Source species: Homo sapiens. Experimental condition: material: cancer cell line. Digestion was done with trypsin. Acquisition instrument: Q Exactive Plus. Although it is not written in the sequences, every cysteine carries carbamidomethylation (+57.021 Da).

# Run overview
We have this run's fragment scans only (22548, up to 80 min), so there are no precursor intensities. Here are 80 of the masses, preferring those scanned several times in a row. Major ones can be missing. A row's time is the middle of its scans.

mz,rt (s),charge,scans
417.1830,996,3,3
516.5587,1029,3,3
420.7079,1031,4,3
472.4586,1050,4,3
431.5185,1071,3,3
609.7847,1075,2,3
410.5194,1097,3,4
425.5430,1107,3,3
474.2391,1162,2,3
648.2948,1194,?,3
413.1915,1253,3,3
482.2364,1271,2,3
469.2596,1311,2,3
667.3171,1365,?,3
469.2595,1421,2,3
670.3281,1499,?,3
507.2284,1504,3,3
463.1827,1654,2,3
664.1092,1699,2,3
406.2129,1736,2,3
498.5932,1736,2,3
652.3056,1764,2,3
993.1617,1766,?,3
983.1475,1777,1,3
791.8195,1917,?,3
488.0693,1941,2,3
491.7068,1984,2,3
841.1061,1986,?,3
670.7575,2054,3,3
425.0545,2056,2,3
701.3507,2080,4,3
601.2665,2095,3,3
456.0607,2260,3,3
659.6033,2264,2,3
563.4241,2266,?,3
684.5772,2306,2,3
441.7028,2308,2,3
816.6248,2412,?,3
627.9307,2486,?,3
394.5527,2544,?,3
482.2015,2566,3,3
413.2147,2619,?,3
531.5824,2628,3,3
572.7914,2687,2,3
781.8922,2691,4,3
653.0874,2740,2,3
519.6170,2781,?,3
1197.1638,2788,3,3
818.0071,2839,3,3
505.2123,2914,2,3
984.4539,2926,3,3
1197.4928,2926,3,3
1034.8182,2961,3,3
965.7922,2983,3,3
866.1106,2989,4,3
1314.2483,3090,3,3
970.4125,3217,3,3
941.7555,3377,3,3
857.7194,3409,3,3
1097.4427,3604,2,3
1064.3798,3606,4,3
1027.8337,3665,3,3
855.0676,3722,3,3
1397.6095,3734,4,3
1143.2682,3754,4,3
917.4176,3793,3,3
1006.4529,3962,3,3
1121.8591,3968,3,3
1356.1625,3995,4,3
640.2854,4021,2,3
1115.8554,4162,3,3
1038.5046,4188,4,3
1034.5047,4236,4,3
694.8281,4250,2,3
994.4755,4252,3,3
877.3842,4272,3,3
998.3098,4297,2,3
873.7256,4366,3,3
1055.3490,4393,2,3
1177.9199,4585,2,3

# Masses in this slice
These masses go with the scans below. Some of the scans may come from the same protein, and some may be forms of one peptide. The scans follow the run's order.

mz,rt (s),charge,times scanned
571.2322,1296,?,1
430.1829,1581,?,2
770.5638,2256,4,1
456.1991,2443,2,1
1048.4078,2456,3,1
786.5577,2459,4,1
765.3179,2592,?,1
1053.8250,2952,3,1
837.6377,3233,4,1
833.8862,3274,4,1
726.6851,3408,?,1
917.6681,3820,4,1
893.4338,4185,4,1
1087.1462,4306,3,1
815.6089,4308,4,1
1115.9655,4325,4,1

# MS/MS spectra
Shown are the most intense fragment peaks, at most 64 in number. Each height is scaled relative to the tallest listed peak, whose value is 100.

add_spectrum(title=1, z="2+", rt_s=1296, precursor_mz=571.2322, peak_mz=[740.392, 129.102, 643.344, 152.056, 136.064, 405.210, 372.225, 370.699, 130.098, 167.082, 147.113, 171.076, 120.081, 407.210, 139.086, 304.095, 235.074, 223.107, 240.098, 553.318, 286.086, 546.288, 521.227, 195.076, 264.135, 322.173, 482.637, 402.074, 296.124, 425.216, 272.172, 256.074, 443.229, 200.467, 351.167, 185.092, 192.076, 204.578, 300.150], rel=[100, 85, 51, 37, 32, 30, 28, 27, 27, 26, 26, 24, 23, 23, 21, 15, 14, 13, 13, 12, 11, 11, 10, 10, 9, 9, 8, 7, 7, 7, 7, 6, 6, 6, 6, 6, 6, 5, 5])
Fragment ions: 147.113 y1 +K, 372.225 y3 +PQ, 546.288 y5 +SS, 643.344 y6 +P, 322.173 y6(2+), 740.392 y7 +P, 370.699 y7(2+), 235.074 b2 +M[Oxidation]S, 402.074 b3 +S[Phospho], 129.102 y1-H2O, 405.210 y8-H3PO4(2+), 171.076 b2-CH4SO, 304.095 b3-H3PO4, 167.082 PS-H2O internal, 185.092 PS internal
First choice: M[Oxidation]SS[Phospho]PPSSPQK (very strong)

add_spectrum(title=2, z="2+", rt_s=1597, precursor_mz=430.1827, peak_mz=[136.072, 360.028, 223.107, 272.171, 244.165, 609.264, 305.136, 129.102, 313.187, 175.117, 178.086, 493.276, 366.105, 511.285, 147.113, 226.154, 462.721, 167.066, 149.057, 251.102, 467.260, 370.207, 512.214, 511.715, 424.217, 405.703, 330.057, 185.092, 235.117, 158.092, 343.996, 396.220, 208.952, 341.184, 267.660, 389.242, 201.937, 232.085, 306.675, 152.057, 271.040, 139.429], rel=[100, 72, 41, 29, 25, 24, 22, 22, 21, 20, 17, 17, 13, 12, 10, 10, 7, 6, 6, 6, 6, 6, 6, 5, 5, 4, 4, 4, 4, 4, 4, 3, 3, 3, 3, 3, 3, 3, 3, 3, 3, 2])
Fragment ions: 147.113 y1 +K, 244.165 y2 +P, 512.214 y4 +TS[Phospho], 609.264 y5 +P, 305.136 y5(2+), 251.102 b2 +YS, 129.102 y1-H2O, 226.154 y2-H2O, 313.187 y3-H3PO4, 511.285 y5-H3PO4, 223.107 a2, 366.105 PTS[Phospho] internal
First choice: YSPTS[Phospho]PK (strong)

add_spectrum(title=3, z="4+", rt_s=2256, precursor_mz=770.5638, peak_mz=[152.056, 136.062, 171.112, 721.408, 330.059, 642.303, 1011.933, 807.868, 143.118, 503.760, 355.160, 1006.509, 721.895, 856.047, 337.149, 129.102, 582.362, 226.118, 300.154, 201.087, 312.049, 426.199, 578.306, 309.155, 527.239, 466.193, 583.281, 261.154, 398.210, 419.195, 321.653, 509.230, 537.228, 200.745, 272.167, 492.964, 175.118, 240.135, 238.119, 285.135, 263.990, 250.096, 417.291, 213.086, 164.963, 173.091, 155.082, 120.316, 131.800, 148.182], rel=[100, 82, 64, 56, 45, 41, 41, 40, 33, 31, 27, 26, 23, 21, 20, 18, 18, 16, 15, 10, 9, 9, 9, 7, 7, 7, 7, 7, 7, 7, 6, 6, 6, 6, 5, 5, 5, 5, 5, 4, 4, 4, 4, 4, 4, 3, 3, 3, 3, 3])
Fragment ions: 261.154 y2 +NK, 398.210 y3 +H, 642.303 y5 +PM[Oxidation], 321.653 y5(2+), 1006.509 y9, 503.760 y9(2+), 171.112 b2 +VA, 300.154 b3 +E, 129.102 y1-H2O, 527.239 y4-H2O, 578.306 y5-CH4SO, 807.868 y15-H3PO4(2+), 143.118 a2, 226.118 PGA internal, 355.160 AEPG internal, 426.199 PGAEA internal
First choice: VAEPGAEATSS[Phospho]TGEES[Phospho]GSEHPPAVPM[Oxidation]HNK (very weak); VAEPGAEATS[Phospho]STGEES[Phospho]GSEHPPAVPM[Oxidation]HNK (very weak); VAEPGAEATSS[Phospho]TGEESGS[Phospho]EHPPAVPM[Oxidation]HNK (very weak); VAEPGAEATS[Phospho]STGEESGS[Phospho]EHPPAVPM[Oxidation]HNK (very weak)
Same sequence; the site is what is uncertain.

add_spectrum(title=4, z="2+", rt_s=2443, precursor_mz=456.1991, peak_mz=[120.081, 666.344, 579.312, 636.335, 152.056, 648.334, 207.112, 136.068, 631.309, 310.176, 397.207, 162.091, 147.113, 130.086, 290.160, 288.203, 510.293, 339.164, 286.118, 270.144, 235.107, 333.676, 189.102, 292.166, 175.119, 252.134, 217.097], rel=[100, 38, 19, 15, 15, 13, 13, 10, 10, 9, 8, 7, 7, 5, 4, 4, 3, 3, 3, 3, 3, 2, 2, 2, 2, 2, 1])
Fragment ions: 147.113 y1 +K, 310.176 y2 +Y, 397.207 y3 +S, 510.293 y4 +L, 235.107 b2 +FS, 130.086 y1-NH3, 292.166 y2-H2O, 579.312 y5-H3PO4, 290.160 y5-H3PO4(2+), 666.344 y6-H3PO4, 333.676 y6-H3PO4(2+), 217.097 b2-H2O, 207.112 a2, 120.081 F immonium
First choice: FSS[Phospho]LSYK (very strong)

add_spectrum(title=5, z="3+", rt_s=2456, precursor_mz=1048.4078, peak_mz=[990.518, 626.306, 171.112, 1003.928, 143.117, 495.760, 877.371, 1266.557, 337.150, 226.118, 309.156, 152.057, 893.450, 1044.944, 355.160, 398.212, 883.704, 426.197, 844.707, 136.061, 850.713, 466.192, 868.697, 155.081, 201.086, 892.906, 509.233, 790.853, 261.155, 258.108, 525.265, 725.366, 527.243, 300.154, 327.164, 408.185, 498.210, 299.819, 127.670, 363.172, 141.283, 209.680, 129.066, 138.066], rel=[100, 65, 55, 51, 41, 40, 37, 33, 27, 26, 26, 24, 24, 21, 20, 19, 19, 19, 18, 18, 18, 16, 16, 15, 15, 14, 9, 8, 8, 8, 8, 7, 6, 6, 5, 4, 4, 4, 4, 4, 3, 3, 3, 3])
Fragment ions: 261.155 y2 +NK, 398.212 y3 +H, 626.306 y5 +PM, 725.366 y6 +V, 893.450 y8 +PA, 990.518 y9 +P, 495.760 y9(2+), 171.112 b2 +VA, 300.154 b3 +E, 525.265 b6 +PGA, 892.906 y17-H3PO4(2+), 143.117 a2, 129.066 GA internal, 155.081 PG internal, 201.086 AE internal, 226.118 PGA internal, 258.108 GAE internal, 355.160 AEPG internal, 426.197 PGAEA internal, 527.243 PGAEAT internal
First choice: VAEPGAEATS[Phospho]S[Phospho]TGEESGS[Phospho]EHPPAVPMHNK (very weak); VAEPGAEAT[Phospho]S[Phospho]STGEESGS[Phospho]EHPPAVPMHNK (very weak); VAEPGAEATS[Phospho]S[Phospho]TGEES[Phospho]GSEHPPAVPMHNK (very weak); VAEPGAEAT[Phospho]SS[Phospho]TGEESGS[Phospho]EHPPAVPMHNK (very weak)
Same sequence; the site is what is uncertain.

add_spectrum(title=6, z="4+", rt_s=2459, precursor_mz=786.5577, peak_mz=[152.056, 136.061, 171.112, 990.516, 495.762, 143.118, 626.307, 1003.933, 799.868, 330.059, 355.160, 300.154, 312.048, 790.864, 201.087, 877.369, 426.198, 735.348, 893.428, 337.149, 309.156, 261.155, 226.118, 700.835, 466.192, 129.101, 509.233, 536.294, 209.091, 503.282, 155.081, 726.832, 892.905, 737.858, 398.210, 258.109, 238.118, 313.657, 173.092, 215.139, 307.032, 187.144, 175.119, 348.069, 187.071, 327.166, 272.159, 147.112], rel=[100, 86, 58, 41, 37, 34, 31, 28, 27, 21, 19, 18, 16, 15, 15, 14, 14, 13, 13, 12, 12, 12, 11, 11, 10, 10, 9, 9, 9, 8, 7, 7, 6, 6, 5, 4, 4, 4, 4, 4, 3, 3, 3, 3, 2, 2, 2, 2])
Fragment ions: 147.112 y1 +K, 261.155 y2 +N, 398.210 y3 +H, 626.307 y5 +PM, 313.657 y5(2+), 990.516 y9, 495.762 y9(2+), 700.835 y13(2+), 171.112 b2 +VA, 300.154 b3 +E, 129.101 y1-H2O, 735.348 y14-H3PO4(2+), 799.868 y15-H3PO4(2+), 892.905 y17-H3PO4(2+), 143.118 a2, 272.159 a3, 226.118 PGA internal, 258.109 GAE internal, 355.160 AEPG internal, 426.198 PGAEA internal
First choice: VAEPGAEATS[Phospho]S[Phospho]TGEES[Phospho]GSEHPPAVPMHNK (very weak); VAEPGAEAT[Phospho]S[Phospho]STGEES[Phospho]GSEHPPAVPMHNK (very weak); VAEPGAEAT[Phospho]SS[Phospho]TGEES[Phospho]GSEHPPAVPMHNK (very weak); VAEPGAEATS[Phospho]ST[Phospho]GEES[Phospho]GSEHPPAVPMHNK (very weak)
Same sequence; the site is what is uncertain.

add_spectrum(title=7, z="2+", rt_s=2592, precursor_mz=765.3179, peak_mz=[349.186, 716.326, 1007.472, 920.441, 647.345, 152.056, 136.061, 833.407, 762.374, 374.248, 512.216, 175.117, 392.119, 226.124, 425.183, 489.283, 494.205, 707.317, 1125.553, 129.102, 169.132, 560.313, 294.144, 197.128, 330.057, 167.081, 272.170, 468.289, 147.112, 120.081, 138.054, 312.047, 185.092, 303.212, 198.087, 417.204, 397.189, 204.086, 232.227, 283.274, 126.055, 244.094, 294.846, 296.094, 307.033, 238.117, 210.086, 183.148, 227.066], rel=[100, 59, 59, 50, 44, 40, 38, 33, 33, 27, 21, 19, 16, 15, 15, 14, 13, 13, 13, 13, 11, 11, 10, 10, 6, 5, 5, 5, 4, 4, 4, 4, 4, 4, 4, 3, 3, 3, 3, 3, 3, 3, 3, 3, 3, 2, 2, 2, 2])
Fragment ions: 175.117 y1 +R, 303.212 y2 +K, 374.248 y3 +A, 489.283 y4 +D, 560.313 y5 +A, 647.345 y6 +S, 762.374 y7 +D, 833.407 y8 +A, 417.204 y8(2+), 920.441 y9 +S, 1007.472 y10 +S, 392.119 b3 +[Gln->pyro-Glu]-QLS[Phospho], 294.144 b3-H3PO4, 425.183 b4-H3PO4, 512.216 b5-H3PO4, 197.128 a2, 716.326 precursor-H3PO4(2+)
First choice: [Gln->pyro-Glu]-QLS[Phospho]MSSADSADAKR (very strong)

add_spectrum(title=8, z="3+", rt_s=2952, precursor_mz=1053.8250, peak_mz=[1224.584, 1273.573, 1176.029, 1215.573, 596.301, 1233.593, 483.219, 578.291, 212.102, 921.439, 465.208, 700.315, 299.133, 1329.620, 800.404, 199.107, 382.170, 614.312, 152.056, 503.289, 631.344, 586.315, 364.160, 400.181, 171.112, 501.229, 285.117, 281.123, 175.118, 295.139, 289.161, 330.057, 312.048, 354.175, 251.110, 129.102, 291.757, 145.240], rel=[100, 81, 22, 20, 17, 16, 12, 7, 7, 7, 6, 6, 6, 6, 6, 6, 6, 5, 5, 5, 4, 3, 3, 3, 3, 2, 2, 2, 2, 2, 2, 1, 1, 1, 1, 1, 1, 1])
Fragment ions: 175.118 y1 +R, 289.161 y2 +N, 503.289 y4 +TL, 631.344 y5 +Q, 1273.573 y22(2+), 199.107 b2 +TP, 400.181 b4 +NS, 501.229 b5 +T, 614.312 b6 +L, 1224.584 y22-H3PO4(2+), 295.139 b3-H2O, 382.170 b4-H2O, 483.219 b5-H2O, 596.301 b6-H2O, 586.315 b12-H2O(2+), 171.112 a2, 212.102 PN internal, 281.123 PNS-H2O internal, 299.133 PNS internal
First choice: TPNSTLPPAGRPS[Phospho]EEPEPDYEAIQTLNR (weak); TPNSTLPPAGRPSEEPEPDY[Phospho]EAIQTLNR (very weak); TPNSTLPPAGRPSEEPEPDYEAIQT[Phospho]LNR (very weak)
Same sequence; the site is what is uncertain.

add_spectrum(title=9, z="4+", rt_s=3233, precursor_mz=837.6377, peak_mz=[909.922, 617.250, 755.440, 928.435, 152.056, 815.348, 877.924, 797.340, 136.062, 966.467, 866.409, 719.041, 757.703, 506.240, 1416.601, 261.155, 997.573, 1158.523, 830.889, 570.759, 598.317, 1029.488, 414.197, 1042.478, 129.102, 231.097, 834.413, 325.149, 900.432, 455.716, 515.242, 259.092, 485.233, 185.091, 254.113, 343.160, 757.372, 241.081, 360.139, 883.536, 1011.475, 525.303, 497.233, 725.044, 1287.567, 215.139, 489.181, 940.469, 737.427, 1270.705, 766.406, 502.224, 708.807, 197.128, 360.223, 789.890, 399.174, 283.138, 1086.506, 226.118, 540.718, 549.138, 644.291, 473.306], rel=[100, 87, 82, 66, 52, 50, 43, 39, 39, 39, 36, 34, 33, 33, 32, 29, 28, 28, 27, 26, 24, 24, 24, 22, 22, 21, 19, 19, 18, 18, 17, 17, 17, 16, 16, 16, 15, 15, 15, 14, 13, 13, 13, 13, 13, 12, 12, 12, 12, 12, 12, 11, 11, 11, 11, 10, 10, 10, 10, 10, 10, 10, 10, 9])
Fragment ions: 261.155 y2 +NK, 360.223 y3 +V, 473.306 y4 +L, 755.440 y7 +PGQ, 883.536 y8 +K, 997.573 y9 +N, 1270.705 y12 +SSV, 757.372 y13(2+) +Y[Phospho], 830.889 y14(2+) +M[Oxidation], 866.409 y15(2+) +A, 909.922 y16(2+) +S, 966.467 y17(2+) +I, 502.224 b4, 617.250 b5 +D, 815.348 b7 +PT, 928.435 b8 +L, 1029.488 b9 +T, 515.242 b9(2+), 1158.523 b10 +E, 1287.567 b11 +E, 644.291 b11(2+), 1416.601 b12 +E, 708.807 b12(2+), 129.102 y1-H2O, 834.413 y15-CH4SO(2+), 877.924 y16-CH4SO(2+), 1086.506 y19-H2O(2+), 797.340 b7-H2O, 399.174 b7-H2O(2+), 455.716 b8-H2O(2+), 1011.475 b9-H2O, 506.240 b9-H2O(2+), 570.759 b10-H2O(2+), 197.128 TL-H2O internal, 215.139 TL internal, 231.097 TE internal, 241.081 EE-H2O internal, 259.092 EE internal, 283.138 PGQ internal, 360.139 TEE internal, 489.181 TEEE internal, 549.138 SAM[Oxidation]Y[Phospho] internal
First choice: SREEDPTLTEEEISAM[Oxidation]Y[Phospho]SSVNKPGQLVNK (very strong)

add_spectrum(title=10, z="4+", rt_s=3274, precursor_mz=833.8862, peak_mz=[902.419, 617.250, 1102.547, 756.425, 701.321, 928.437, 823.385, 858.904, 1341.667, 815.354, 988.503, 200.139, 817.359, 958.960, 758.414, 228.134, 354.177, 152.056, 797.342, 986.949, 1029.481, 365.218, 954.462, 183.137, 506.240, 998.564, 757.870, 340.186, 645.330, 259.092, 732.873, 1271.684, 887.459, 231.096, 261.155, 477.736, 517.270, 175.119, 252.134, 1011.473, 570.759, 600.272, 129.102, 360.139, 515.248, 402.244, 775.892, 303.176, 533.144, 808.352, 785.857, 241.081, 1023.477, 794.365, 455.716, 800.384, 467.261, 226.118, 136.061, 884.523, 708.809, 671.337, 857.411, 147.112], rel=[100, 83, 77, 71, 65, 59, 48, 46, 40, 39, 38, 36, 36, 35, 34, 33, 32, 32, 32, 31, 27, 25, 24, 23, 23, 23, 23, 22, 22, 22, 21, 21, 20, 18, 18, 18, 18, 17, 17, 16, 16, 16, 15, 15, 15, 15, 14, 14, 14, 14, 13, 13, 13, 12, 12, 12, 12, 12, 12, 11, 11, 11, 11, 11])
Relative to scan 9, the neutral mass is about 15.01 Da lighter. Recurring here: that scan's b5, b7, b8, b9, b9(2+), b12(2+) and y2. Moved by the same mass, divided by the ion's charge: scan 9's y16(2+) to 902.419, y17(2+) to 958.960.
Fragment ions: 147.112 y1 +K, 261.155 y2 +N, 756.425 y7, 884.523 y8 +K, 998.564 y9 +N, 1271.684 y12 +SSV, 902.419 y16(2+), 958.960 y17(2+) +I, 1023.477 y18(2+) +E, 617.250 b5, 815.354 b7 +PT, 928.437 b8 +L, 1029.481 b9 +T, 515.248 b9(2+), 708.809 b12(2+) +EEE, 129.102 y1-H2O, 797.342 b7-H2O, 455.716 b8-H2O(2+), 1011.473 b9-H2O, 506.240 b9-H2O(2+), 570.759 b10-H2O(2+), 360.139 TEE internal, 533.144 S[Phospho]AMY internal
First choice: SREEDPTLTEEEIS[Phospho]AMYSSVNKPGQ[Deamidated]LVNK (moderate); SREEDPTLTEEEIS[Phospho]AMYSSVNKPGQLVN[Deamidated]K (very weak)

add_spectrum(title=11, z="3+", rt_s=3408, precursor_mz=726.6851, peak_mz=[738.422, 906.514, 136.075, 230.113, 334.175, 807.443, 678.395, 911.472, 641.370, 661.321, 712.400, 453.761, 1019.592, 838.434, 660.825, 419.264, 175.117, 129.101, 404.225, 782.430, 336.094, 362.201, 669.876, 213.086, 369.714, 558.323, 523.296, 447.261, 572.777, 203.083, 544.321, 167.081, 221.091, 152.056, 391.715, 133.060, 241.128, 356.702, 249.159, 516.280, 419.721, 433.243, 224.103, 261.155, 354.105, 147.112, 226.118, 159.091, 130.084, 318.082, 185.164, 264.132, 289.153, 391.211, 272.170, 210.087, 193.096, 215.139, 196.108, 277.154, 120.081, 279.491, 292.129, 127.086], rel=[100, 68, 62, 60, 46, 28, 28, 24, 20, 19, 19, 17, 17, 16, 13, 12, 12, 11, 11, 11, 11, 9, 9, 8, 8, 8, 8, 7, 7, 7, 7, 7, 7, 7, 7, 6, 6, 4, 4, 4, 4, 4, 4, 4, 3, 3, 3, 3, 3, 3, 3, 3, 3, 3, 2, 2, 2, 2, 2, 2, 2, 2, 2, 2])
Fragment ions: 147.112 y1 +K, 261.155 y2 +N, 362.201 y3 +T, 558.323 y5 +PV, 712.400 y7 +PG, 356.702 y7(2+), 782.430 b6, 391.715 b6(2+), 911.472 b7 +E, 129.101 y1-H2O, 130.084 y1-NH3, 391.211 y8-H3PO4(2+), 838.434 y9-H3PO4, 419.721 y9-H3PO4(2+), 241.128 b2-NH3, 159.091 W immonium
First choice: TRPWLQELSMGS[Phospho]PGPVTNK (very strong)

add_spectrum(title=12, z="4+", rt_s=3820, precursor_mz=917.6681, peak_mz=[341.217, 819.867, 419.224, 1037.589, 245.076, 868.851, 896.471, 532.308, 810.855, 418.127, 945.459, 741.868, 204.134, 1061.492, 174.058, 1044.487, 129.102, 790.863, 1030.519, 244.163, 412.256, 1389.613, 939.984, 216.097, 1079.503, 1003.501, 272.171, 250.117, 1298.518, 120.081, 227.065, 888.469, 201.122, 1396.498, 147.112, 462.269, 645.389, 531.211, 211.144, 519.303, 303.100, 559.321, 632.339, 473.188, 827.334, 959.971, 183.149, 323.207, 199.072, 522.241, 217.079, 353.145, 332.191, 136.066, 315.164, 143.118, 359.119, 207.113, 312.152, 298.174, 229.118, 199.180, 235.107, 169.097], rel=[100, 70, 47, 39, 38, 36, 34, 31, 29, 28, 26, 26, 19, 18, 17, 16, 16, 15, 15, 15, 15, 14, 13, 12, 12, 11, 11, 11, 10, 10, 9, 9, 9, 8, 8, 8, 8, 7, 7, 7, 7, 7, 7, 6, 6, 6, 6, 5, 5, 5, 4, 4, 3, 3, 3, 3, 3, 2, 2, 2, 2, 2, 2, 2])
Fragment ions: 147.112 y1 +K, 204.134 y2 +G, 332.191 y3 +Q, 419.224 y4 +S, 532.308 y5 +L, 645.389 y6 +I, 888.469 y8 +DQ, 1003.501 y9 +D, 632.339 b5, 1079.503 b10, 129.102 y1-H2O, 315.164 y3-NH3, 1061.492 b10-H2O, 120.081 F immonium
First choice: KFQDLSEGSSIS[Phospho]QLSFAEDISADEDDQILSQGK (weak); KFQDLSEGSSISQLS[Phospho]FAEDISADEDDQILSQGK (very weak); KFQDLSEGSSISQLSFAEDIS[Phospho]ADEDDQILSQGK (very weak); KFQDLS[Phospho]EGSSISQLSFAEDISADEDDQILSQGK (very weak)
Same sequence; the site is what is uncertain.

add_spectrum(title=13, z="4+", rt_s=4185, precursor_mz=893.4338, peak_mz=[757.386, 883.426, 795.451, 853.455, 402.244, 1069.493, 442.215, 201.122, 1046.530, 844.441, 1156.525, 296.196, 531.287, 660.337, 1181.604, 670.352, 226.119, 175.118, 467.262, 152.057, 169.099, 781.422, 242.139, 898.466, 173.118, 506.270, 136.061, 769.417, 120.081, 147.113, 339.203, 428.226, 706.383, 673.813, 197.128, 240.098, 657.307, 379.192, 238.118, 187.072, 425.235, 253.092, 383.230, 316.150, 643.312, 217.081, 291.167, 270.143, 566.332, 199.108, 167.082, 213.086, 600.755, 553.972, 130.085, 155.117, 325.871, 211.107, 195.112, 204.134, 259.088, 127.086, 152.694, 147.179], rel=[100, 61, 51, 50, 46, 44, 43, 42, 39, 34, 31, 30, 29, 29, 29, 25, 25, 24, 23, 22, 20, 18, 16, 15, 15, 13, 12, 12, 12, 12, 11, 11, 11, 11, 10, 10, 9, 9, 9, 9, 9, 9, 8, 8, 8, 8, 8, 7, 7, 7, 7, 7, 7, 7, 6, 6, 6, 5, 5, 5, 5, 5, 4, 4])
Fragment ions: 175.118 y1 +R, 173.118 y3(2+) +AV, 402.244 y4 +G, 531.287 y5 +E, 660.337 y6 +E, 757.386 y7 +P, 379.192 y7(2+), 201.122 b2 +LS, 643.312 y6-NH3, 883.426 y9-H3PO4, 442.215 y9-H3PO4(2+), 1069.493 y11-H3PO4, 1156.525 y12-H3PO4, 296.196 b3-H2O, 383.230 b4-H2O, 187.072 DA internal, 226.119 PQ internal, 339.203 PQL internal, 467.262 PQLQ internal, 566.332 PQLQV internal, 120.081 F immonium
First choice: LSLSPALQDALHTFPQLQVEQSGEGS[Phospho]PEEGAVR (strong)

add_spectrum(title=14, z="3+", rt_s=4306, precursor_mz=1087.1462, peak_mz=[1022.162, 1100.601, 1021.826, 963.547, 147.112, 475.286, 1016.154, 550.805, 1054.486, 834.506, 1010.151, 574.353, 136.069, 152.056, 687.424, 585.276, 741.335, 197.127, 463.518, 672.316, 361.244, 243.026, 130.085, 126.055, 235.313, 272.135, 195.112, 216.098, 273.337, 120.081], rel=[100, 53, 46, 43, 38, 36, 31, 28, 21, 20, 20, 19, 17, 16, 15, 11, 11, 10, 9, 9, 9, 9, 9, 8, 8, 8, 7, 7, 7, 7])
Fragment ions: 147.112 y1 +K, 361.244 y3 +TL, 475.286 y4 +N, 574.353 y5 +V, 834.506 y7 +FL, 963.547 y8 +E, 1100.601 y9 +H, 550.805 y9(2+), 130.085 y1-NH3, 585.276 b5-H3PO4, 672.316 b6-H3PO4, 1054.486 precursor-H3PO4(3+), 216.098 NT internal, 272.135 RD internal, 120.081 F immonium
First choice: MLS[Phospho]RDSS[Phospho]QEYTDSTGIDLHEFLVNTLK (very weak); MLS[Phospho]RDSSQEYTDS[Phospho]TGIDLHEFLVNTLK (very weak); MLS[Phospho]RDS[Phospho]SQEYTDSTGIDLHEFLVNTLK (very weak); MLS[Phospho]RDSSQEY[Phospho]TDSTGIDLHEFLVNTLK (very weak)
Same sequence; the site is what is uncertain.

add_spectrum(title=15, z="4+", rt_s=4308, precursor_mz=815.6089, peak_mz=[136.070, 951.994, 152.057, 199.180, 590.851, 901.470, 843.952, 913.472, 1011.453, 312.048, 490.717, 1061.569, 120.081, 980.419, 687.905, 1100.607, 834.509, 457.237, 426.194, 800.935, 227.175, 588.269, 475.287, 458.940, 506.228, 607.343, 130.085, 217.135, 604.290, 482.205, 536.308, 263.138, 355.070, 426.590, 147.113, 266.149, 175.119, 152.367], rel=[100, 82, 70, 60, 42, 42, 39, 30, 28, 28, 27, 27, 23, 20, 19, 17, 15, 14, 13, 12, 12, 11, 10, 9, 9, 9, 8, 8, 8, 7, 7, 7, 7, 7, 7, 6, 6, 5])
Fragment ions: 147.113 y1 +K, 475.287 y4 +NTL, 834.509 y7 +FLV, 1100.607 y9 +HE, 843.952 y15(2+), 901.470 y16(2+) +D, 951.994 y17(2+) +T, 130.085 y1-NH3, 217.135 a2, 120.081 F immonium
First choice: MLS[Phospho]RDSS[Phospho]QEYTDSTGIDLHEFLVNTLK (very weak); MLS[Phospho]RDS[Phospho]SQEYTDSTGIDLHEFLVNTLK (very weak); MLSRDS[Phospho]S[Phospho]QEYTDSTGIDLHEFLVNTLK (very weak)
Same sequence; the site is what is uncertain.

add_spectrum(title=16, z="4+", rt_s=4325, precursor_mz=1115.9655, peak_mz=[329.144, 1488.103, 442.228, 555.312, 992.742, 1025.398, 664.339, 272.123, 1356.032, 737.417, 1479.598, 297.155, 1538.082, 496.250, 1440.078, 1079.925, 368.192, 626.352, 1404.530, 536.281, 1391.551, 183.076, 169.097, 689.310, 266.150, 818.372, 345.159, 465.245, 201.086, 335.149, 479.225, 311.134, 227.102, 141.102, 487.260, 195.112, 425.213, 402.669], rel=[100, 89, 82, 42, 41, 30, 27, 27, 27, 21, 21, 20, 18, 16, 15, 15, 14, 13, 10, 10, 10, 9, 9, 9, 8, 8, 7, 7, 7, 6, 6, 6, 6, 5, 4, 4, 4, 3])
Fragment ions: 335.149 y2 +CR, 201.086 b2 +[Acetyl]-SA, 272.123 b3 +A, 329.144 b4 +G, 442.228 b5 +L, 555.312 b6 +L, 626.352 b7 +A, 689.310 y5-H3PO4, 345.159 y5-H3PO4(2+), 402.669 y6-H3PO4(2+), 183.076 b2-H2O, 311.134 b4-H2O, 141.102 AP-CO internal, 169.097 AP internal, 195.112 PP internal, 227.102 PE internal, 266.150 PAP internal, 297.155 PAQ internal, 368.192 APAQ internal, 425.213 PAQAG internal, 465.245 PAPAQ internal, 496.250 PAQAGA internal, 536.281 PAPAQA internal
First choice: [Acetyl]-SAAGLLAPAPAQAGAPPAPEY[Phospho]YPEEDEELESAEDDERS[Phospho]CR (weak); [Acetyl]-SAAGLLAPAPAQAGAPPAPEYY[Phospho]PEEDEELESAEDDERS[Phospho]CR (very weak); [Acetyl]-SAAGLLAPAPAQAGAPPAPEYYPEEDEELES[Phospho]AEDDERS[Phospho]CR (very weak)
Same sequence; the site is what is uncertain.

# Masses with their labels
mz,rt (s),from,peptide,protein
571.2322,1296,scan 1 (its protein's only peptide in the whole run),M[Oxidation]SS[Phospho]PPSSPQK,FNDC3A (rests on one peptide)
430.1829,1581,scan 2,YSPTS[Phospho]PK,POLR2A
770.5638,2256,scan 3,VAEPGAEATSS[Phospho]TGEES[Phospho]GSEHPPAVPM[Oxidation]HNK (only a guess),"RRP1B, if the peptide is right"
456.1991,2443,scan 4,FSS[Phospho]LSYK,PAG1
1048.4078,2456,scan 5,VAEPGAEATS[Phospho]S[Phospho]TGEESGS[Phospho]EHPPAVPMHNK (only a guess),"RRP1B, if the peptide is right"
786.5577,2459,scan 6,VAEPGAEATS[Phospho]S[Phospho]TGEES[Phospho]GSEHPPAVPMHNK (only a guess),"RRP1B, if the peptide is right"
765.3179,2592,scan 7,[Gln->pyro-Glu]-QLS[Phospho]MSSADSADAKR,PRRC2B
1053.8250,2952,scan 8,TPNSTLPPAGRPS[Phospho]EEPEPDYEAIQTLNR (site uncertain),PAG1
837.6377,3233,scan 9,SREEDPTLTEEEISAM[Oxidation]Y[Phospho]SSVNKPGQLVNK,PAG1
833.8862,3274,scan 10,SREEDPTLTEEEIS[Phospho]AMYSSVNKPGQ[Deamidated]LVNK (uncertain),PAG1
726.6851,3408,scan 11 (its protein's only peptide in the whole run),TRPWLQELSMGS[Phospho]PGPVTNK,TEPSIN (rests on one peptide)
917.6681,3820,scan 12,KFQDLSEGSSIS[Phospho]QLSFAEDISADEDDQILSQGK (only a guess),"RRP1B, if the peptide is right"
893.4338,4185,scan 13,LSLSPALQDALHTFPQLQVEQSGEGS[Phospho]PEEGAVR,PRR12
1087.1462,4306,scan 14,MLS[Phospho]RDSS[Phospho]QEYTDSTGIDLHEFLVNTLK (only a guess),"R3HDM1 (or a close relative), if the peptide is right"
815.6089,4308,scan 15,MLS[Phospho]RDSS[Phospho]QEYTDSTGIDLHEFLVNTLK (only a guess),"R3HDM1 (or a close relative), if the peptide is right"
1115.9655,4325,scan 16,[Acetyl]-SAAGLLAPAPAQAGAPPAPEY[Phospho]YPEEDEELESAEDDERS[Phospho]CR (site uncertain),SUDS3

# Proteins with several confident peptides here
- Scans 4, 8, 9 and 10: 3 peptides of Phosphoprotein associated with glycosphingolipid-enriched microdomains 1 (PAG1, Q9NWQ8). These scans cover residues 294-329 and 368-395 of its 432 residues.